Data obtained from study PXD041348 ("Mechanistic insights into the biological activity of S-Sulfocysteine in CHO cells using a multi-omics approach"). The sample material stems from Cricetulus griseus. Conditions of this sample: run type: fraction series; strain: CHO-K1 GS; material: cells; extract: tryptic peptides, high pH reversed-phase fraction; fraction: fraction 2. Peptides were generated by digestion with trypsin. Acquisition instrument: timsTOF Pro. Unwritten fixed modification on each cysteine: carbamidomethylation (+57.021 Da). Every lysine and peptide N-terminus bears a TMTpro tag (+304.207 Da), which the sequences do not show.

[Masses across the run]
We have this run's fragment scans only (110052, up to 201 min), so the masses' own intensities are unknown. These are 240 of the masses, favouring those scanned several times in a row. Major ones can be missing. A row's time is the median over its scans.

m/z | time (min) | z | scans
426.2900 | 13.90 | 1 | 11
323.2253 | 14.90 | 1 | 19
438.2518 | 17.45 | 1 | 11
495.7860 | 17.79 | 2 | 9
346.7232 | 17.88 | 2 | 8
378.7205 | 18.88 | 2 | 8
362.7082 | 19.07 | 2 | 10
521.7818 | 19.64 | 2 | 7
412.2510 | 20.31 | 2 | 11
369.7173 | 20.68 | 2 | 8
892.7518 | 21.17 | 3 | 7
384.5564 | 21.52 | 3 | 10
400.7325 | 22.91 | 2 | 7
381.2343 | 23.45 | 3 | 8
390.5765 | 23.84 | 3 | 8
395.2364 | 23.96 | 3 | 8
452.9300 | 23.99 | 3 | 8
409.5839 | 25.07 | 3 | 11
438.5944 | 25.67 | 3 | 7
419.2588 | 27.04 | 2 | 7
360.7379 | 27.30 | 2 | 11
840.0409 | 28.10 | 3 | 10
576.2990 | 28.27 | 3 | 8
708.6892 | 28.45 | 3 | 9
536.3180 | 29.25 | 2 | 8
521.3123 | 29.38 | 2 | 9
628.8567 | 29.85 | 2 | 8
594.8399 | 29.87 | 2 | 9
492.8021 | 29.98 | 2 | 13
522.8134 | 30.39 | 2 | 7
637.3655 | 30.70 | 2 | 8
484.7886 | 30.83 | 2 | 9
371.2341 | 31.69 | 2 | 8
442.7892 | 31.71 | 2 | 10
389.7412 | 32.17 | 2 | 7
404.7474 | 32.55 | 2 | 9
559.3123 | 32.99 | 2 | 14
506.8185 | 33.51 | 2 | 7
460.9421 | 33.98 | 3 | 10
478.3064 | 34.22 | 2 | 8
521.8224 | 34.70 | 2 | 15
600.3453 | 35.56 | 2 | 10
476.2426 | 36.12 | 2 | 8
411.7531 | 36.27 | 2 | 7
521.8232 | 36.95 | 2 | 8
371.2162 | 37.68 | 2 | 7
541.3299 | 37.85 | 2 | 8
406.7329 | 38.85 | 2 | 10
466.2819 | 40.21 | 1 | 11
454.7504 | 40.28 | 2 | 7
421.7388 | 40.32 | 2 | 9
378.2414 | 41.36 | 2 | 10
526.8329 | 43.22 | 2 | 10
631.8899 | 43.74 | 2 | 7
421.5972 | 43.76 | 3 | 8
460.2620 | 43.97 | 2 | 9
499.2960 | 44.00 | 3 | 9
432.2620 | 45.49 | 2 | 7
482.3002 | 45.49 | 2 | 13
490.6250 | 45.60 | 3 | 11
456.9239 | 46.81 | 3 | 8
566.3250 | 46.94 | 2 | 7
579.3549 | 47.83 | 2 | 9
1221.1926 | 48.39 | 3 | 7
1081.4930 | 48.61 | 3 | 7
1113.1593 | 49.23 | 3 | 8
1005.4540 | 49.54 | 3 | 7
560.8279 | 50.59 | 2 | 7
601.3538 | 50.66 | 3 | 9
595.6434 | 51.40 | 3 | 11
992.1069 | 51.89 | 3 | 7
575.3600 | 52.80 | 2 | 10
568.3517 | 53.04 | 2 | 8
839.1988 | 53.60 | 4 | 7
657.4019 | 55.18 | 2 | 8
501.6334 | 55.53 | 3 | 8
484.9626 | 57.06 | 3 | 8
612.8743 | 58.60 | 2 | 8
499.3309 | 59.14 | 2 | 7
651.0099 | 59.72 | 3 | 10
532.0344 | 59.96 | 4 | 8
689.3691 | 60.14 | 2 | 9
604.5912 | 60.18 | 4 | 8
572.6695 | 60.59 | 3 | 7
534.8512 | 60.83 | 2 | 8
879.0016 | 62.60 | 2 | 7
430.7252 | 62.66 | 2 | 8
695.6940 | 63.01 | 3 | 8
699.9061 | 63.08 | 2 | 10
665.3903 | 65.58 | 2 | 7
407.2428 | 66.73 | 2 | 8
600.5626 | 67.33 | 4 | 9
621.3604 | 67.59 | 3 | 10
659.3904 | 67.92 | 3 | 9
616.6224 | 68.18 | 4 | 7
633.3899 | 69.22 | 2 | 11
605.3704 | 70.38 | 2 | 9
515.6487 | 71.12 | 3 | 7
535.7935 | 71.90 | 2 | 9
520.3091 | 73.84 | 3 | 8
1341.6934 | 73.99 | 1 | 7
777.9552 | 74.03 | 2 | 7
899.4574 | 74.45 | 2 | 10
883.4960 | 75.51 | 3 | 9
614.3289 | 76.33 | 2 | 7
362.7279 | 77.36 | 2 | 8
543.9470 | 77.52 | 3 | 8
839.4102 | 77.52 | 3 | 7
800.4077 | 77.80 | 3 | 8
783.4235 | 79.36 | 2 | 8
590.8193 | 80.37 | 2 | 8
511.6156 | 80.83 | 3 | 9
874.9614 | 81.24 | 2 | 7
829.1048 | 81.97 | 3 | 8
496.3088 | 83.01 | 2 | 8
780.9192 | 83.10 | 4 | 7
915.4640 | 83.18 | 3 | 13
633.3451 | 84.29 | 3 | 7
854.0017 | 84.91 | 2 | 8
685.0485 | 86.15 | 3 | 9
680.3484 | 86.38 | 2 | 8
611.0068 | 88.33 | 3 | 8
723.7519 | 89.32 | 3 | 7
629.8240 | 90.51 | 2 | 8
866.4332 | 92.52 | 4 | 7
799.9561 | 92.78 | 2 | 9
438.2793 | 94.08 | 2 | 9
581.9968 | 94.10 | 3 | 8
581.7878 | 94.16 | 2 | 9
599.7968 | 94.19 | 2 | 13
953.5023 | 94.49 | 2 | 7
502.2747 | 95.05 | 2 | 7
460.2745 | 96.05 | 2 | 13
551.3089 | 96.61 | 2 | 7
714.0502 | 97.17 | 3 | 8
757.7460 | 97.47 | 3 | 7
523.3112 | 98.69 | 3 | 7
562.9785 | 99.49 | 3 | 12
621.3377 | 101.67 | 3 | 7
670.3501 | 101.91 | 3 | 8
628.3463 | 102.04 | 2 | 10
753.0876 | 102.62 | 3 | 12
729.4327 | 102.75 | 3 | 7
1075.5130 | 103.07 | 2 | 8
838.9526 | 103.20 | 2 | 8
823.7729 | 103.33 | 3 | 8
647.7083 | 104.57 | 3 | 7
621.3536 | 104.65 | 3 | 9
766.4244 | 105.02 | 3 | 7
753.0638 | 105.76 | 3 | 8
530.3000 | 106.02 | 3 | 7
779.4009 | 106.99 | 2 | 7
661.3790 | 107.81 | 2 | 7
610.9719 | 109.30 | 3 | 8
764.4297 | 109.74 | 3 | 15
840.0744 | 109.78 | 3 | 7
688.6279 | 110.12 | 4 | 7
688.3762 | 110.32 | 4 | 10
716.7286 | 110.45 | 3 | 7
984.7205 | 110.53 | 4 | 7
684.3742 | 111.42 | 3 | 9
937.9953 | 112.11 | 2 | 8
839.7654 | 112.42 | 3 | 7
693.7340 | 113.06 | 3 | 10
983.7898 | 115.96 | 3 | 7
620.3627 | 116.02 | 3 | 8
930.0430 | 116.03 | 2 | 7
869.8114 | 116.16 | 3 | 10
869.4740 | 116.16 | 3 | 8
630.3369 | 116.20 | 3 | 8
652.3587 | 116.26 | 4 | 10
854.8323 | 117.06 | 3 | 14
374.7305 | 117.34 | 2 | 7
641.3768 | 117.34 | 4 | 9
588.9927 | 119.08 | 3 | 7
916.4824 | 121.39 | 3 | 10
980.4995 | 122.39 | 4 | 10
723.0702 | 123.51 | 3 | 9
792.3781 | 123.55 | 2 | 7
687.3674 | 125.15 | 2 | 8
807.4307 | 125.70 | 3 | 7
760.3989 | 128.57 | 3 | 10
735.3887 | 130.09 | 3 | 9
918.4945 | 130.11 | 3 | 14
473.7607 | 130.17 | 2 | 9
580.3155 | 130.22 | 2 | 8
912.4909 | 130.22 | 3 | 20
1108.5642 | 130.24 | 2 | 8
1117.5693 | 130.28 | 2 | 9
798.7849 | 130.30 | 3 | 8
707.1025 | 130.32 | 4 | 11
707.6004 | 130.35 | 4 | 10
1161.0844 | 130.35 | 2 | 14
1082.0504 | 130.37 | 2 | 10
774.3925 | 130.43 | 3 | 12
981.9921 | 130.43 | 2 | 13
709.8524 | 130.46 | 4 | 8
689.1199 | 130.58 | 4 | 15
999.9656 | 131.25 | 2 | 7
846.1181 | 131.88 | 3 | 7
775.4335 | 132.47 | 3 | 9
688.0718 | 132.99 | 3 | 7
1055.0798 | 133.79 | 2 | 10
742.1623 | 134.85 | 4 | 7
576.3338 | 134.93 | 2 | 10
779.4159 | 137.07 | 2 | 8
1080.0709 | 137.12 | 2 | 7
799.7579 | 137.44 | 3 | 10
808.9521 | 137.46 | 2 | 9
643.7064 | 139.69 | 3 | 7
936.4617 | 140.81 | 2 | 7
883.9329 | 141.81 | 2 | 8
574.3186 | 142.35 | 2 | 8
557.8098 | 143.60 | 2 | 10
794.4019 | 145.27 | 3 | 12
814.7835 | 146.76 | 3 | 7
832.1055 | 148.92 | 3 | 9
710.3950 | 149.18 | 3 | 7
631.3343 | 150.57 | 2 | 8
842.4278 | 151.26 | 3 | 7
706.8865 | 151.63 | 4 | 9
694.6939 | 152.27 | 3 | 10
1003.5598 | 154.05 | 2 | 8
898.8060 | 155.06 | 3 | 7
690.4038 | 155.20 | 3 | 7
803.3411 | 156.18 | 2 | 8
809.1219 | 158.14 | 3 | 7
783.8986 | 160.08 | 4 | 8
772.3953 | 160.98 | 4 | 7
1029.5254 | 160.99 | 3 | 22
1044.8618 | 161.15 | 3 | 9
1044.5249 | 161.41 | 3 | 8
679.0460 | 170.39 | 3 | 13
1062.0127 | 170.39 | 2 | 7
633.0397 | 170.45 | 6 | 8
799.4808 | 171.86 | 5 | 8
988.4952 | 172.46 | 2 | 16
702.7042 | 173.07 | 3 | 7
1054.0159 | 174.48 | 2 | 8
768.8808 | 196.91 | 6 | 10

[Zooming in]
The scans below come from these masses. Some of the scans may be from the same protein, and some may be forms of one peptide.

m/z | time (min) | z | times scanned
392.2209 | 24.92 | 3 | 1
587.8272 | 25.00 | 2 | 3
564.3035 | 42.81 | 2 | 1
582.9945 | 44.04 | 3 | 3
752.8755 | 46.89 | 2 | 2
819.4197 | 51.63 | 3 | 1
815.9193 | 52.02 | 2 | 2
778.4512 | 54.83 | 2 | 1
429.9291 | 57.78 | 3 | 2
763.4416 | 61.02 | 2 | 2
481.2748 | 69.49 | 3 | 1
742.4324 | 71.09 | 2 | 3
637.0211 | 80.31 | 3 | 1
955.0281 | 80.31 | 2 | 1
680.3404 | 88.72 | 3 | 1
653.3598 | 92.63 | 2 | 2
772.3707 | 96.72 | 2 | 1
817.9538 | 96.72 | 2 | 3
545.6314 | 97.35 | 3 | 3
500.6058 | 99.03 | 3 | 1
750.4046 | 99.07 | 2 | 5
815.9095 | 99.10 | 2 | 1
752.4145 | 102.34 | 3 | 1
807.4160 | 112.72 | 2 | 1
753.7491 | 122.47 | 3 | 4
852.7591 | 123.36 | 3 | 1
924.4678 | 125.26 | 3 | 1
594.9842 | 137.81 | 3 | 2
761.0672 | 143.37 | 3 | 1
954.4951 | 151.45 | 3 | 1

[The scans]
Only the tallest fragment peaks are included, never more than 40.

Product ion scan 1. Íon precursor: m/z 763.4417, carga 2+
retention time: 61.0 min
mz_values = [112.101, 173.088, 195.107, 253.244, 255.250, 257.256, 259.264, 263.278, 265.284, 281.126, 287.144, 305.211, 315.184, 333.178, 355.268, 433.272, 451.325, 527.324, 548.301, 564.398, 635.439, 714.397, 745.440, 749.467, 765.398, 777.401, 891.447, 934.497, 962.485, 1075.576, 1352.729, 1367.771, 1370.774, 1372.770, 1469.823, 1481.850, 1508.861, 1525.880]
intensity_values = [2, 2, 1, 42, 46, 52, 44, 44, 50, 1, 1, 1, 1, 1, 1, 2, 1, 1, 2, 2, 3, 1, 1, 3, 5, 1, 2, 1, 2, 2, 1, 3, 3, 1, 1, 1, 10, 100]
Labelled peaks: 1525.880: parent; 635.439: y3; 564.398: y2; 891.447: b5; 548.301: b2; 433.272: b1; 1075.576: b7; 962.485: b6; 777.401: b4; 305.211: intact tag; 451.325: y1
Proposed peptide: QDTQNALK (good)
From: Trafficking protein particle complex subunit 11 (Trappc11, A0A3L7IJD9)

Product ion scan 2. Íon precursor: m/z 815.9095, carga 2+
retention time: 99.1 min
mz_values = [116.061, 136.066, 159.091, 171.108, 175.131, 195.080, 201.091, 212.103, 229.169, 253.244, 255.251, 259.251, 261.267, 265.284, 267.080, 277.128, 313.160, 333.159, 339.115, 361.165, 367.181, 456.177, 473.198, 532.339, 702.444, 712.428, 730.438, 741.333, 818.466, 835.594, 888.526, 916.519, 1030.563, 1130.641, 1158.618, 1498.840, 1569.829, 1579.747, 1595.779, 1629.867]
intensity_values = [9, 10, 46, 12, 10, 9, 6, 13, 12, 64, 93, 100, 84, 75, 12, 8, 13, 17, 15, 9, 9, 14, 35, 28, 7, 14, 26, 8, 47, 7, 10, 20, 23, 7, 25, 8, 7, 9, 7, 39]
Labelled peaks: 159.091: immonium W; 473.198: y4; 532.339: b2; 730.438: b4; 1158.618: b7; 1030.563: b6; 916.519: b5; 712.428: b4-H2O; 888.526: a5; 702.444: a4
Proposed peptide: LNPTWNQPNQD (firm)
From: MYG1 exonuclease isoform X1 (Myg1, G3HV49)

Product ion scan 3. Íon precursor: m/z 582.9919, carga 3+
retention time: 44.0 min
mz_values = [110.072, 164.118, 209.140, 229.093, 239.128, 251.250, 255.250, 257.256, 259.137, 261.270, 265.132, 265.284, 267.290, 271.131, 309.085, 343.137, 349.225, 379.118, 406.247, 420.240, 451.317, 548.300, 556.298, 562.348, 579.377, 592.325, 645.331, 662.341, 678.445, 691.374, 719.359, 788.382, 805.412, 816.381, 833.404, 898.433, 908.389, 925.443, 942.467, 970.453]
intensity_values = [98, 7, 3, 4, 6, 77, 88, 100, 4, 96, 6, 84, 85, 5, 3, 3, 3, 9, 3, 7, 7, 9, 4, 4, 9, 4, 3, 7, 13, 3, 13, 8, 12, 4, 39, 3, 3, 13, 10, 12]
Labelled peaks: 110.072: immonium H; 833.404: b5; 678.445: y3; 719.359: b4; 805.412: a5; 548.300: b2; 579.377: y2; 420.240: b1; 662.341: b3; 451.317: y1; 816.381: b5-NH3; 562.348: y2-NH3
Proposed peptide: DQNGNHVVQK (good)
From: Pumilio homolog 1 (Pum1, A0A9J7J8L3)

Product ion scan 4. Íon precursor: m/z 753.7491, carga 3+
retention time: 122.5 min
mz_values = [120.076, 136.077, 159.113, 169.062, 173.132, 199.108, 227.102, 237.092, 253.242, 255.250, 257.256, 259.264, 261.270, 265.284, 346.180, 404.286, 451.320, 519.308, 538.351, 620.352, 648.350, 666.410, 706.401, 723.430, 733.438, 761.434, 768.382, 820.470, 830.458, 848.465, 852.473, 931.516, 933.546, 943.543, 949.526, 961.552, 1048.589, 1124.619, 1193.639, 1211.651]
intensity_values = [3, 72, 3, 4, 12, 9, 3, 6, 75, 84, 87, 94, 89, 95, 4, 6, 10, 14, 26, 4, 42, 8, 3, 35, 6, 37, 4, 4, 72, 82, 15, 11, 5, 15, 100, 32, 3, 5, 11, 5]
Labelled peaks: 949.526: y6; 848.465: b5; 136.077: immonium Y; 830.458: b5-H2O; 648.350: b3; 761.434: b4; 723.430: y4; 961.552: b6; 538.351: y2; 852.473: y5; 943.543: b6-H2O; 519.308: b2; 1193.639: b8-H2O; 931.516: y6-H2O; 451.320: y1; 199.108: internal PE-CO; 666.410: y3; 733.438: a4; 404.286: b1; 1211.651: b8; 1124.619: b7; 820.470: a5; 620.352: a3; 227.102: internal PE; 1048.589: y7
Proposed peptide: VDELSLYSVPEGQSK (firm)
From: MICOS complex subunit (Apoo, A0A9J7K228)

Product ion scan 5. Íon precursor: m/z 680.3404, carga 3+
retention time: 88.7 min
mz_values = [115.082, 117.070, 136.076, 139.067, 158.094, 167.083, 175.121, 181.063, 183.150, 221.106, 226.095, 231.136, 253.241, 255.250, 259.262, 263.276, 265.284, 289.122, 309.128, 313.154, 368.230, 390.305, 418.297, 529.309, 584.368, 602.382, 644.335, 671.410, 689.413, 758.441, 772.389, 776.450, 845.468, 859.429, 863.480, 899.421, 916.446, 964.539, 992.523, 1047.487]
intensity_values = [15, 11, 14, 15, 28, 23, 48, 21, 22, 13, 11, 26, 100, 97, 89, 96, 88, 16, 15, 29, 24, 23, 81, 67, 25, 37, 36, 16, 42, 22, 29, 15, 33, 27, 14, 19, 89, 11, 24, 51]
Labelled peaks: 916.446: y9; 418.297: b1; 529.309: y5; 1047.487: y10; 175.121: y1; 689.413: b4; 602.382: b3; 644.335: y6; 845.468: b6-H2O; 772.389: y7; 158.094: y1-NH3; 859.429: y8; 584.368: b3-H2O; 368.230: y3-NH3; 992.523: b7; 390.305: a1; 758.441: b5-H2O; 899.421: y9-NH3; 671.410: b4-H2O; 776.450: b5; 863.480: b6
Proposed peptide: LPSSSSEMGSQDGSPLR (firm)
From: Glutathione hydrolase (Ggt7, A0A8C2M7G6)

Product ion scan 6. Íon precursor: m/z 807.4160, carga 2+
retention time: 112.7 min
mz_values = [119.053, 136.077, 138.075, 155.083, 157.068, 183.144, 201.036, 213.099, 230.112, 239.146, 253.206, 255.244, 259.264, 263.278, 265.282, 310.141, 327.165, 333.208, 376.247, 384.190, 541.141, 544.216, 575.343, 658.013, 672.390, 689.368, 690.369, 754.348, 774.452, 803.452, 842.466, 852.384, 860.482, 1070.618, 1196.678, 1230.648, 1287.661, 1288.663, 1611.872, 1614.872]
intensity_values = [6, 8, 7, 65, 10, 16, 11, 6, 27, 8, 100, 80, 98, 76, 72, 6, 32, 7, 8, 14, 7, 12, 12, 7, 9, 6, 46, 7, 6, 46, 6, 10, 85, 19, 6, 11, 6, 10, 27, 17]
Labelled peaks: 860.482: b6; 803.452: b5; 690.369: b4; 327.165: y3; 230.112: y2; 1070.618: b8; 384.190: y4; 575.343: b3; 544.216: y5; 1230.648: b9; 754.348: y7; 1287.661: b10; 842.466: b6-H2O; 310.141: y3-NH3
Proposed peptide: NGVDLGPICGPPN (firm)
From: Pumilio homolog 1 (Pum1, A0A9J7J8L3)

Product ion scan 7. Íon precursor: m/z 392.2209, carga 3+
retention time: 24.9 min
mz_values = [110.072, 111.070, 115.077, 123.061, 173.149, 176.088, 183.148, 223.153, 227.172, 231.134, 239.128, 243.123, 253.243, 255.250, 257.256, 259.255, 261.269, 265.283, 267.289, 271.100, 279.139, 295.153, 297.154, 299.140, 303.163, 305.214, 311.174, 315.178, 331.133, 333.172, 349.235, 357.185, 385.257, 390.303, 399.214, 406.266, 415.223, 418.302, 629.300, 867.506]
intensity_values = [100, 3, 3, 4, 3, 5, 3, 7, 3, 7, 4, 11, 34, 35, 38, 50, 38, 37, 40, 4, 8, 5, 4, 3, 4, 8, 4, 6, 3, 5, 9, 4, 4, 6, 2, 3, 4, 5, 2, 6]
Labelled peaks: 110.072: immonium H; 305.214: intact tag; 390.303: a1; 295.153: y2-NH3; 418.302: b1; 399.214: y3; 629.300: y5
Proposed peptide: IQTESHR (good)
From: LEM domain-containing protein 2 (A0A8C2LR99)

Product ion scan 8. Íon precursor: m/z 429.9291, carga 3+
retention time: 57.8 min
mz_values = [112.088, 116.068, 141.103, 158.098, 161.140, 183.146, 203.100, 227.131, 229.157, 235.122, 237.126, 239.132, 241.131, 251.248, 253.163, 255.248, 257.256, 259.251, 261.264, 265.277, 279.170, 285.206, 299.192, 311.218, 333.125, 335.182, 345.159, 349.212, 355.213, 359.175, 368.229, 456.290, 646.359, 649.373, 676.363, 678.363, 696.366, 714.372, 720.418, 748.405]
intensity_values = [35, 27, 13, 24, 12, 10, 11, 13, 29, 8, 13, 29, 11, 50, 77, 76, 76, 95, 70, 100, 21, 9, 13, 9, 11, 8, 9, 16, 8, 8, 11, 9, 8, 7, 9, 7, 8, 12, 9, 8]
Labelled peaks: 112.088: immonium R-NH3; 714.372: y6; 368.229: y3-NH3; 456.290: y4; 696.366: y6-H2O
Proposed peptide: LREEAPLR (good)
From: LEM domain-containing protein 2 (A0A8C2LR99)

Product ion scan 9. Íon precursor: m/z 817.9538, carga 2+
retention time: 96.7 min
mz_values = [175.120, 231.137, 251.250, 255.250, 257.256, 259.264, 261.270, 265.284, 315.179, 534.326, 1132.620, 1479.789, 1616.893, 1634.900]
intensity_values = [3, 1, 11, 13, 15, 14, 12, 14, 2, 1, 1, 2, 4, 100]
Labelled peaks: 1634.900: parent; 175.120: y1; 1132.620: b7; 534.326: b2
Proposed peptide: TQLEENISQLR (good)
From: MICOS complex subunit (Apoo, A0A9J7K228)

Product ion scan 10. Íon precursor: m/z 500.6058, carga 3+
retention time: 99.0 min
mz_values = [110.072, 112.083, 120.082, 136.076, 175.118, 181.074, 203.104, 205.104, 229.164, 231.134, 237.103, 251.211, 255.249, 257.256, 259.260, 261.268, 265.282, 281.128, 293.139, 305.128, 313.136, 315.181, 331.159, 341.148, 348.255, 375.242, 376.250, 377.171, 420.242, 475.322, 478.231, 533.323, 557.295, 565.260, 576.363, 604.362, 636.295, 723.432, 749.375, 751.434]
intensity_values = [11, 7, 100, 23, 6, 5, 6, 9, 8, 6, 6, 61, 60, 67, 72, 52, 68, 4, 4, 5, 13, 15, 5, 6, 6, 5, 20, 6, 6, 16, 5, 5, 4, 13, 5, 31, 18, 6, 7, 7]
Labelled peaks: 120.082: immonium F; 604.362: b3; 376.250: b1; 636.295: y6; 475.322: b2; 565.260: y5; 749.375: y7; 751.434: b4; 348.255: a1; 175.118: y1; 723.432: a4; 478.231: y4; 576.363: a3
Proposed peptide: AVEFLASSESR (firm)
From: LEM domain-containing protein 2 (A0A8C2LR99)

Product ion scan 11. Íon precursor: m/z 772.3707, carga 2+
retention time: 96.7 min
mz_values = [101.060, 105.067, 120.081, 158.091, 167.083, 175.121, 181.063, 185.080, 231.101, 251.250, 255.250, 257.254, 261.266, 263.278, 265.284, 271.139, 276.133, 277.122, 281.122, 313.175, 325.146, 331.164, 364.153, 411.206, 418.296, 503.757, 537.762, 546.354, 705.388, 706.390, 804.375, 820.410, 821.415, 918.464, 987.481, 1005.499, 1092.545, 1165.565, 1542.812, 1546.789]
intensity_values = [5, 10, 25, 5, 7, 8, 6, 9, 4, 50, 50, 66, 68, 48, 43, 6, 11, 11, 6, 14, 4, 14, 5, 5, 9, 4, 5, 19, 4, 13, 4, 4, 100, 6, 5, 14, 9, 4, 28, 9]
Labelled peaks: 821.415: b4; 120.081: immonium F; 546.354: b2; 1005.499: b6; 706.390: b3; 277.122: y2-NH3; 276.133: y2-H2O; 1092.545: b7; 418.296: b1; 918.464: b5; 364.153: y3-NH3; 987.481: b6-H2O; 804.375: b4-NH3
Proposed peptide: LQCDPSSASQF (firm)
From: Hippocalcin-like protein 1 (Hpcal1, G3I2K6)

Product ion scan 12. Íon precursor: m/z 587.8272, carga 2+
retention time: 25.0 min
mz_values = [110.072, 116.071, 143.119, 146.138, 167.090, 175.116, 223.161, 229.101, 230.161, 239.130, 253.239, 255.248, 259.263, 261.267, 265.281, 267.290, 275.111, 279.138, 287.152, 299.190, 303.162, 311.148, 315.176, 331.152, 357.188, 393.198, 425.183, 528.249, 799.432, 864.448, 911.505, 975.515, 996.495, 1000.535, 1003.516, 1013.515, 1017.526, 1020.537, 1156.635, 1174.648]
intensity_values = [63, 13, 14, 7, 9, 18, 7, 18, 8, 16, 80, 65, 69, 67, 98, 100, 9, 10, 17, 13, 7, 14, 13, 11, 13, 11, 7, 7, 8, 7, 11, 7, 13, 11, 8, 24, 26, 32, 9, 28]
Labelled peaks: 110.072: immonium H; 1174.648: parent; 175.116: y1; 1000.535: b6; 528.249: y4
Proposed peptide: IQTESHR (good)
From: LEM domain-containing protein 2 (A0A8C2LR99)

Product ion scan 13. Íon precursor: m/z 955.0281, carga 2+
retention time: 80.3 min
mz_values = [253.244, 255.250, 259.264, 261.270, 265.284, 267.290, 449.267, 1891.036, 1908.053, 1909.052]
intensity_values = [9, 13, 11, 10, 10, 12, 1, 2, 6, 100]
Labelled peaks: 1909.052: parent; 449.267: b2
Proposed peptide: GSPGGLGSPSVEEK (tentative)
From: BRI3-binding protein isoform X2 (Bri3bp, A0A8C2MN26), if the peptide is right

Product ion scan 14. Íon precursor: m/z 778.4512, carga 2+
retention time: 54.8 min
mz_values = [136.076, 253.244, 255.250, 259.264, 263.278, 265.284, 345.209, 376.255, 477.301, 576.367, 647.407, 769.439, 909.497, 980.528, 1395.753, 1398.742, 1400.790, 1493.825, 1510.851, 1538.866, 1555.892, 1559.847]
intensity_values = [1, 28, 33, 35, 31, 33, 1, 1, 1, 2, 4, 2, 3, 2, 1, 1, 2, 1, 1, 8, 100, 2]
Labelled peaks: 1555.892: parent; 647.407: b4; 909.497: y5; 576.367: b3; 769.439: parent-H2O^2; 980.528: y6; 477.301: b2; 376.255: b1
Proposed peptide: ATVATENNK (good)
From: E3 ubiquitin-protein ligase UBR5 (A0A8C2LCT5)

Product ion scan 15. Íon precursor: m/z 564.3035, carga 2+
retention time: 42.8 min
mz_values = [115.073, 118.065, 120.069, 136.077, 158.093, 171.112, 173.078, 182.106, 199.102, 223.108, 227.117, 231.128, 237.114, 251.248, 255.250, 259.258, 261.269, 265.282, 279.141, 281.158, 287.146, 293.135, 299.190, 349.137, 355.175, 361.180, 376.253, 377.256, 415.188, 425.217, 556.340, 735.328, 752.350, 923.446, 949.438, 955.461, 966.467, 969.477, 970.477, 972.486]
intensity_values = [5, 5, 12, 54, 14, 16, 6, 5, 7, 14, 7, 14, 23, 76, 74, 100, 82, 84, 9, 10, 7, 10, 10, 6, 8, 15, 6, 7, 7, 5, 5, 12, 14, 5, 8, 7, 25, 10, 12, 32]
Labelled peaks: 136.077: immonium Y; 158.093: y1-NH3; 752.350: y6; 735.328: y6-NH3; 376.253: b1; 425.217: y3; 556.340: b3-H2O
Proposed peptide: APTESYR (good)
From: Protein FAM162A (LOC100770984, A0A9J7JGD7)

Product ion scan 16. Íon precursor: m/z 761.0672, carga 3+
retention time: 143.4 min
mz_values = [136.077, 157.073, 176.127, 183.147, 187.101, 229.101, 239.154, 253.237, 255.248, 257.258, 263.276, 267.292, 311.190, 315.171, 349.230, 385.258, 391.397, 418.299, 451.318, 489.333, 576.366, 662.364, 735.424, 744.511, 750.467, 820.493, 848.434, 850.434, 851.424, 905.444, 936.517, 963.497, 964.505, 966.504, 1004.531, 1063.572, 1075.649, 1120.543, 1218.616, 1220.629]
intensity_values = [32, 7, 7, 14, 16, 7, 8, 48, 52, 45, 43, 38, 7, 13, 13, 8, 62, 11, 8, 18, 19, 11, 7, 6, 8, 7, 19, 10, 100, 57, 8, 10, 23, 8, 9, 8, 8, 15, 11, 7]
Labelled peaks: 851.424: b5; 905.444: y8; 136.077: immonium Y; 964.505: b6; 848.434: y7; 576.366: b3; 489.333: b2; 1218.616: y11; 662.364: y5; 418.299: b1; 1004.531: y9; 385.258: y3; 1063.572: b7; 936.517: a6
Proposed peptide: LASCDIVVDVGGEYNPLR (firm)
From: MYG1 exonuclease isoform X1 (Myg1, G3HV49)

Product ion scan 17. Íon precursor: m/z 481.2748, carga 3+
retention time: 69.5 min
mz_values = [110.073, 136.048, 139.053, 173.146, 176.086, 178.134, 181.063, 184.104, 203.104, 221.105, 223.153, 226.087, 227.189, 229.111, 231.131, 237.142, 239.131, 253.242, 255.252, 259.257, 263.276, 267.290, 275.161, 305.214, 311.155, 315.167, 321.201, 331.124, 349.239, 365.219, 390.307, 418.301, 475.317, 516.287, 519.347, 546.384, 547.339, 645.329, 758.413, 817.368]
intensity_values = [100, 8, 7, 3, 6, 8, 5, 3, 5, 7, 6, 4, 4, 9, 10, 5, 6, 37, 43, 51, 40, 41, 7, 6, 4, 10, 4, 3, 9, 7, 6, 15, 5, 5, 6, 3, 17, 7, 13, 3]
Labelled peaks: 110.073: immonium H; 547.339: b2; 418.301: b1; 758.413: y6; 645.329: y5; 305.214: intact tag; 519.347: a2; 516.287: y4
Proposed peptide: LEHLENQVR (firm)
From: BRI3-binding protein isoform X2 (Bri3bp, A0A8C2MN26)

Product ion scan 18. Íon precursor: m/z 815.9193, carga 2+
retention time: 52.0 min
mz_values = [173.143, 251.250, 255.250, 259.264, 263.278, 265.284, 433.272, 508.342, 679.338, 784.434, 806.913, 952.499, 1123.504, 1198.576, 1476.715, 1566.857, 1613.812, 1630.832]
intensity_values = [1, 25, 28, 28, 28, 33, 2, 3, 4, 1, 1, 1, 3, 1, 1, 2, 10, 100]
Labelled peaks: 1630.832: parent; 679.338: b3; 508.342: y2; 1123.504: b7; 433.272: b1; 1198.576: y8; 806.913: parent-H2O^2; 952.499: y6
Proposed peptide: QMDTNNDGK (good)
From: Hippocalcin-like protein 1 (Hpcal1, G3I2K6)

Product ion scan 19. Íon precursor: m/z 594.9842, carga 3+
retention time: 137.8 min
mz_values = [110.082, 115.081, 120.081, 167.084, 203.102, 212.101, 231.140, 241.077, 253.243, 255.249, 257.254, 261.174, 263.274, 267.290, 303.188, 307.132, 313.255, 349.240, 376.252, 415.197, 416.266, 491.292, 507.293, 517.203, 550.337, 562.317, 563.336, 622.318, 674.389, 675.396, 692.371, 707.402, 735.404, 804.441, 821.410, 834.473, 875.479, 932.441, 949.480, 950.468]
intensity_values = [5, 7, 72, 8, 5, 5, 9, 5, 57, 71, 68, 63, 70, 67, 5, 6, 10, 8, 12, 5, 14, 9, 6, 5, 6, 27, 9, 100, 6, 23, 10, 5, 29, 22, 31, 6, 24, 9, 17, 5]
Labelled peaks: 622.318: b3; 120.081: immonium F; 821.410: y6; 735.404: b4; 949.480: y7; 416.266: y3; 376.252: b1; 692.371: y5; 932.441: y7-NH3; 563.336: y4; 834.473: b5; 507.293: b2
Proposed peptide: AMDLVQEEFLQR (firm)
From: MYG1 exonuclease isoform X1 (Myg1, G3HV49)

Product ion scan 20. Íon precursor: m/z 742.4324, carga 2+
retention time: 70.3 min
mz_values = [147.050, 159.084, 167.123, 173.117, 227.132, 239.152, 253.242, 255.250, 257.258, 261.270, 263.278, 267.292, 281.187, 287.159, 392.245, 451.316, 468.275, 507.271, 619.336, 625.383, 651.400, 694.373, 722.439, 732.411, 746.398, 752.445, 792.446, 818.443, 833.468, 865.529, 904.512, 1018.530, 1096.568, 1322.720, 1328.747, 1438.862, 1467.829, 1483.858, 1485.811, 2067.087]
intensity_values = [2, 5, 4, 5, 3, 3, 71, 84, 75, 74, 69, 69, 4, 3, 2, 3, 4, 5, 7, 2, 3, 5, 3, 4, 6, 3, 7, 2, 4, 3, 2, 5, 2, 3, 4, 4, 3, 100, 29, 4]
Labelled peaks: 1483.858: parent; 619.336: b3; 833.468: b5; 732.411: b4; 865.529: y5; 651.400: y3; 451.316: y1; 752.445: y4; 904.512: b6
Proposed peptide: QADLTAEK (good)
From: Intracellular hyaluronan-binding protein 4 isoform X2 (Habp4, A0A9J7JIU6)

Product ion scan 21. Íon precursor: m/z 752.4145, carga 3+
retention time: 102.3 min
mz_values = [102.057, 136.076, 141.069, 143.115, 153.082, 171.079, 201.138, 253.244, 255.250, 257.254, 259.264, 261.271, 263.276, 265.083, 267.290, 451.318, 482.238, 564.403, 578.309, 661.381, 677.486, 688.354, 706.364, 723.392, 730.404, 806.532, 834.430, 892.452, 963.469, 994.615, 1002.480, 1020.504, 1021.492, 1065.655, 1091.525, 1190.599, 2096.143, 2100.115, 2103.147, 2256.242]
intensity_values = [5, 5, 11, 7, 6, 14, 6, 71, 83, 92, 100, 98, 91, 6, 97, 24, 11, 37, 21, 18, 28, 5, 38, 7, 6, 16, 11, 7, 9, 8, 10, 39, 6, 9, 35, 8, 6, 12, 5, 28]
Labelled peaks: 1020.504: b7; 706.364: b4; 564.403: y2; 1091.525: b8; 677.486: y3; 451.318: y1; 578.309: b3; 806.532: y4; 834.430: b5; 1002.480: b7-H2O; 1065.655: y7; 963.469: b6; 994.615: y6; 1190.599: b9; 688.354: b4-H2O
Proposed peptide: DGTQQEGAVASTELLK (firm)
From: Kin of IRRE-like protein 1 (Kirrel1, A0A9J7F5C7)

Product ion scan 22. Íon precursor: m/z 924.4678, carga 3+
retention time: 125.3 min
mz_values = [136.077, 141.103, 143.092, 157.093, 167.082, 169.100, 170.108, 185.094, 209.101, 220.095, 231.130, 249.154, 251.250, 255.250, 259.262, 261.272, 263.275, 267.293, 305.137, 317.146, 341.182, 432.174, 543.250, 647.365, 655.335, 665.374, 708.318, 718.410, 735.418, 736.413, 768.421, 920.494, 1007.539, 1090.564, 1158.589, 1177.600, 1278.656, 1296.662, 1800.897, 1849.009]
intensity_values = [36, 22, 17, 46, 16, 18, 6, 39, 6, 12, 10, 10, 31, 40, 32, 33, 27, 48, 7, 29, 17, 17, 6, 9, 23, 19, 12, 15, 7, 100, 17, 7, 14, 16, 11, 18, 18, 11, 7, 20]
Labelled peaks: 736.413: b5; 136.077: immonium Y; 317.146: y3; 665.374: b4; 1177.600: b10-H2O; 1278.656: b11-H2O; 432.174: y4; 341.182: internal TPAA; 1090.564: b9-H2O; 718.410: b5-H2O; 1007.539: b8; 708.318: y6; 220.095: y2; 1296.662: b11; 647.365: b4-H2O; 920.494: b7
Proposed peptide: ATSTAPSSTSTPAASSAGLIYIDPSN (good)
From: E3 ubiquitin-protein ligase UBR5 (A0A8C2LCT5)

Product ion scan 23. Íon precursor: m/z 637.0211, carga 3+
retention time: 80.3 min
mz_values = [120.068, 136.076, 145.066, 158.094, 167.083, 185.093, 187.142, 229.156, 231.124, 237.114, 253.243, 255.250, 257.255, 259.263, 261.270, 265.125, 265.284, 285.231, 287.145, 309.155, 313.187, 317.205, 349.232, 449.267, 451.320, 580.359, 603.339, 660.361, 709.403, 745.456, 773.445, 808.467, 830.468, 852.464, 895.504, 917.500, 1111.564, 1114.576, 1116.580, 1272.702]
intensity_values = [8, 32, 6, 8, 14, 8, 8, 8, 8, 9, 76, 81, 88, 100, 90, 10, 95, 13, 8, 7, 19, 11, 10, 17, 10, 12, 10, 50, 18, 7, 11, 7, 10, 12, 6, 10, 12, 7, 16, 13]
Labelled peaks: 660.361: b5; 709.403: y3; 449.267: b2; 580.359: y2; 773.445: b6; 917.500: b8; 603.339: b4; 830.468: b7; 451.320: y1; 745.456: a6; 808.467: y4; 895.504: y5
Proposed peptide: GSPGGLGSPSVEEK (firm)
From: BRI3-binding protein isoform X2 (Bri3bp, A0A8C2MN26)

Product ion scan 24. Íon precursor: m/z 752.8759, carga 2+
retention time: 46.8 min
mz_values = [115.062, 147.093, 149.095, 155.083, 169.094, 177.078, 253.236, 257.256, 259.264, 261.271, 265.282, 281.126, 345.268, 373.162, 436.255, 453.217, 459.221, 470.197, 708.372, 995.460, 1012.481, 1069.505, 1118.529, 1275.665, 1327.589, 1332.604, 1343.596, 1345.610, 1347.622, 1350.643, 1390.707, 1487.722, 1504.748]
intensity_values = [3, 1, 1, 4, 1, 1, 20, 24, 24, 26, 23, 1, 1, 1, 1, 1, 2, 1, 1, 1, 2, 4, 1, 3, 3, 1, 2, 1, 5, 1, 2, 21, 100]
Labelled peaks: 1504.748: parent; 1069.505: y12; 1275.665: b11; 1012.481: y11; 436.255: b1; 995.460: y11-NH3
Proposed peptide: MGPGAASGGERPN (fair)
From: small monomeric GTPase (Rab1b, G3I2E9), if the peptide is right

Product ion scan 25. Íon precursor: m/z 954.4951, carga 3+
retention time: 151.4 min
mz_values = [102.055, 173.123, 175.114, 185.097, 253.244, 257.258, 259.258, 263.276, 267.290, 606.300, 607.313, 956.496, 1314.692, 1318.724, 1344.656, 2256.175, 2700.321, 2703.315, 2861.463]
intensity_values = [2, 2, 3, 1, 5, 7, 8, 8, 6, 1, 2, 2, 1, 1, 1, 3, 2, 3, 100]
Labelled peaks: 2861.463: parent; 2256.175: y20; 102.055: immonium E; 1314.692: y11; 606.300: b3
Proposed peptide: GEDPSELVTTVDQVVCLESARPR (tentative)
From: LEM domain-containing protein 2 (A0A8C2LR99), if the peptide is right

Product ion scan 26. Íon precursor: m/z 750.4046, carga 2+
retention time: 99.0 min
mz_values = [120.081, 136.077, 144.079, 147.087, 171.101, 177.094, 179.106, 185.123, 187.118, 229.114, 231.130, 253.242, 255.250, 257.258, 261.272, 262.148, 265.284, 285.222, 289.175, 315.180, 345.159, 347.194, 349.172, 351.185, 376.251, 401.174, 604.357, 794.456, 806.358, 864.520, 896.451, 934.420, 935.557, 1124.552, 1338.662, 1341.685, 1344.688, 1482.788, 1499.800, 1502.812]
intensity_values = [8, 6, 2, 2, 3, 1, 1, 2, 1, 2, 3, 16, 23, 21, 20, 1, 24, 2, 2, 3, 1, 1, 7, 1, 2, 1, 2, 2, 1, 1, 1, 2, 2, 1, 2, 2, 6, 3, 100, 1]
Labelled peaks: 1499.800: parent; 120.081: immonium F; 935.557: b6; 376.251: b1; 604.357: b3; 262.148: y2; 1124.552: y10; 864.520: b5; 896.451: y8
Proposed peptide: AVEFLASSESR (good)
From: LEM domain-containing protein 2 (A0A8C2LR99)

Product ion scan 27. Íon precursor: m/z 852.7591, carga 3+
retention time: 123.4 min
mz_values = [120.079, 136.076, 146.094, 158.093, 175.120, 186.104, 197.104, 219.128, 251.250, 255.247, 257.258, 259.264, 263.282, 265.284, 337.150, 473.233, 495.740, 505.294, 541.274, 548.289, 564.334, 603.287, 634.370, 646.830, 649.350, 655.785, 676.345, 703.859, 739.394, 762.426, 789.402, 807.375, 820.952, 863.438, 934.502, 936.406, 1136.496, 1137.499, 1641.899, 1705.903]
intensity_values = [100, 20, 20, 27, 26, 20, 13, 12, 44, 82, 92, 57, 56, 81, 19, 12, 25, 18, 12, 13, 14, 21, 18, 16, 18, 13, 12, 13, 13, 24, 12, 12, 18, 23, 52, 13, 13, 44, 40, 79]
Labelled peaks: 120.079: immonium F; 158.093: y1-NH3; 175.120: y1; 863.438: y7; 603.287: y5; 505.294: b2
Proposed peptide: AEQENNFPTSSIAFLGQNER (tentative)
From: E3 ubiquitin-protein ligase UBR5 (A0A8C2LCT5), if the peptide is right

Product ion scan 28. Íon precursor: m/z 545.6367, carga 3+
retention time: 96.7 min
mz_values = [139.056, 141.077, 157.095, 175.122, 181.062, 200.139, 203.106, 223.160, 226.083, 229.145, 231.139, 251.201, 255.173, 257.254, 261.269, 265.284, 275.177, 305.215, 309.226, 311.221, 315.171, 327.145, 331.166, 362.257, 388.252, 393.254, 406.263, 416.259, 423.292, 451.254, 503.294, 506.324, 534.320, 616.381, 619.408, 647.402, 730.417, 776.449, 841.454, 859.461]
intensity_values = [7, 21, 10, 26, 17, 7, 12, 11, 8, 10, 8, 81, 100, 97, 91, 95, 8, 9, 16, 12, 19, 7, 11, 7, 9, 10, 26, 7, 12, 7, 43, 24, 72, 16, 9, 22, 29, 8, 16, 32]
Labelled peaks: 534.320: b2; 503.294: y4; 859.461: y7; 730.417: y6; 406.263: b1; 175.122: y1; 506.324: a2; 647.402: b3; 841.454: y7-H2O; 616.381: y5; 619.408: a3; 305.215: intact tag; 776.449: b4; 416.259: y3
Proposed peptide: TQLEENISQLR (firm)
From: MICOS complex subunit (Apoo, A0A9J7K228)

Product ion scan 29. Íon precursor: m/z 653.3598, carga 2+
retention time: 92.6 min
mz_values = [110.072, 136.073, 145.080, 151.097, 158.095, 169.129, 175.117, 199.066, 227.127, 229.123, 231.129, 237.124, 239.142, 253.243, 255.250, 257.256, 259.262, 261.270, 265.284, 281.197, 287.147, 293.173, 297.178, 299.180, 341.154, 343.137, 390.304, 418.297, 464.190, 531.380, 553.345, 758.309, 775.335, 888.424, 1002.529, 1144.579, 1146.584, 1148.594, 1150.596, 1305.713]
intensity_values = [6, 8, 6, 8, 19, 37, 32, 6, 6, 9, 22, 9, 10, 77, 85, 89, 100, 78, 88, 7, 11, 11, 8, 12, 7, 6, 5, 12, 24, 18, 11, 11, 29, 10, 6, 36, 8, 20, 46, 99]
Labelled peaks: 1305.713: parent; 175.117: y1; 775.335: y6; 464.190: y3; 531.380: b2; 418.297: b1; 758.309: y6-NH3; 888.424: y7; 390.304: a1
Proposed peptide: LLPVDCER (good)
From: LEM domain-containing protein 2 (A0A8C2LR99)

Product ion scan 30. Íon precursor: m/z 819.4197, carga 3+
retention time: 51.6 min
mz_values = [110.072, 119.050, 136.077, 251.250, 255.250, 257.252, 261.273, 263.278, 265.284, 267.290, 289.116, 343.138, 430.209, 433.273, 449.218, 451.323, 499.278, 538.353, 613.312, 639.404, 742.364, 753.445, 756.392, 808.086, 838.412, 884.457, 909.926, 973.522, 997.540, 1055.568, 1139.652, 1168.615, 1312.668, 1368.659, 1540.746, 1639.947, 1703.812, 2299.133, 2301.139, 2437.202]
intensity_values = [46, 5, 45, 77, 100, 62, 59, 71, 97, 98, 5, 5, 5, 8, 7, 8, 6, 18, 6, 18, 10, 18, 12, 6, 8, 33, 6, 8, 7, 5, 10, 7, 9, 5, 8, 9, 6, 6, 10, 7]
Labelled peaks: 110.072: immonium H; 136.077: immonium Y; 884.457: b5; 639.404: y3; 538.353: y2; 753.445: y4; 756.392: b4; 742.364: b14^2; 1312.668: b11; 1540.746: b15; 451.323: y1; 433.273: b1; 973.522: y6; 1168.615: b9; 997.540: b6; 499.278: b6^2; 613.312: b10^2; 1703.812: b16
Proposed peptide: QHGEQLGGGGSGGGGYNTSK (firm)
From: Pumilio homolog 1 (Pum1, A0A9J7J8L3)

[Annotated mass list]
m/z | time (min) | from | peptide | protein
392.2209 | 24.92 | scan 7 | IQTESHR | LEM domain-containing protein 2 (A0A8C2LR99)
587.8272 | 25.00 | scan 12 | IQTESHR | LEM domain-containing protein 2 (A0A8C2LR99)
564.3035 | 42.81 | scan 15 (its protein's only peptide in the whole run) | APTESYR | Protein FAM162A (A0A9J7JGD7) (rests on one peptide)
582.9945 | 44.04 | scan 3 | DQNGNHVVQK | Pum1
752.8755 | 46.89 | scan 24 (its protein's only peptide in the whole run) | MGPGAASGGERPN (uncertain) | Rab1b, if the peptide is right (rests on one peptide)
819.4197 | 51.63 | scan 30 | QHGEQLGGGGSGGGGYNTSK | Pum1
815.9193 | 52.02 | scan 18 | QMDTNNDGK | Hpcal1
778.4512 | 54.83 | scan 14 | ATVATENNK | E3 ubiquitin-protein ligase UBR5 (A0A8C2LCT5)
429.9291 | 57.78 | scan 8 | LREEAPLR | LEM domain-containing protein 2 (A0A8C2LR99)
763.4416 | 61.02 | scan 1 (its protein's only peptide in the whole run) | QDTQNALK | Trappc11 (rests on one peptide)
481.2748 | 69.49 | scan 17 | LEHLENQVR | Bri3bp
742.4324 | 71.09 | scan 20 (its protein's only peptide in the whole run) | QADLTAEK | Habp4 (rests on one peptide)
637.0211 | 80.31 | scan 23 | GSPGGLGSPSVEEK | Bri3bp
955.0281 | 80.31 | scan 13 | GSPGGLGSPSVEEK (uncertain) | Bri3bp, if the peptide is right
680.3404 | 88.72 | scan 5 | LPSSSSEMGSQDGSPLR | Ggt7
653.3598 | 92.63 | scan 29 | LLPVDCER | LEM domain-containing protein 2 (A0A8C2LR99)
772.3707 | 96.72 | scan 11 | LQCDPSSASQF | Hpcal1
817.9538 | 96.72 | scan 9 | TQLEENISQLR | Apoo
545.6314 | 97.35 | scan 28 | TQLEENISQLR | Apoo
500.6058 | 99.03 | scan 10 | AVEFLASSESR | LEM domain-containing protein 2 (A0A8C2LR99)
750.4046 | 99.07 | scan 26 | AVEFLASSESR | LEM domain-containing protein 2 (A0A8C2LR99)
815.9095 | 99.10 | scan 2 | LNPTWNQPNQD | Myg1
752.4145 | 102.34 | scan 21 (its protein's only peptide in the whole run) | DGTQQEGAVASTELLK | Kirrel1 (rests on one peptide)
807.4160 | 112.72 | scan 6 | NGVDLGPICGPPN | Pum1
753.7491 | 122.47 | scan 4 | VDELSLYSVPEGQSK | Apoo
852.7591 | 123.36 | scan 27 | AEQENNFPTSSIAFLGQNER (uncertain) | E3 ubiquitin-protein ligase UBR5 (A0A8C2LCT5), if the peptide is right
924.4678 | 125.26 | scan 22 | ATSTAPSSTSTPAASSAGLIYIDPSN | E3 ubiquitin-protein ligase UBR5 (A0A8C2LCT5)
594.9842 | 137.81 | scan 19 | AMDLVQEEFLQR | Myg1
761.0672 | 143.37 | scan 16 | LASCDIVVDVGGEYNPLR | Myg1
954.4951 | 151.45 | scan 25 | GEDPSELVTTVDQVVCLESARPR (uncertain) | LEM domain-containing protein 2 (A0A8C2LR99), if the peptide is right

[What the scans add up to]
- Scans 2, 16 and 19: 3 peptides of MYG1 exonuclease isoform X1 (Myg1, G3HV49). These scans cover residues 85-102, 202-212 and 220-231 of its 381 residues.
- Scans 3, 6 and 30: 3 peptides of Pumilio homolog 1 (Pum1, A0A9J7J8L3). These scans cover residues 88-107, 971-980 and 1175-1187 of its 1190 residues.
- Scans 4, 9 and 28: 2 peptides of MICOS complex subunit (Apoo, A0A9J7K228). These scans cover residues 82-96 and 103-113 of its 243 residues.
- Scans 7, 8, 10, 12, 26 and 29: 4 peptides of LEM domain-containing protein 2 (A0A8C2LR99). These scans cover residues 62-69, 237-244 and 453-470 of its 492 residues. Scan 25 may belong here too.
- Scans 11 and 18: 2 peptides of Hippocalcin-like protein 1 (Hpcal1, G3I2K6). These scans cover residues 155-163 and 183-193 of its 193 residues.
- Scans 14 and 22: 2 peptides of E3 ubiquitin-protein ligase UBR5 (A0A8C2LCT5). These scans cover residues 392-400 and 1684-1709 of its 2695 residues. Scan 27 may belong here too.
- Scans 17 and 23: 2 peptides of BRI3-binding protein isoform X2 (Bri3bp, A0A8C2MN26). These scans cover residues 208-230 of its 249 residues. Scan 13 may belong here too.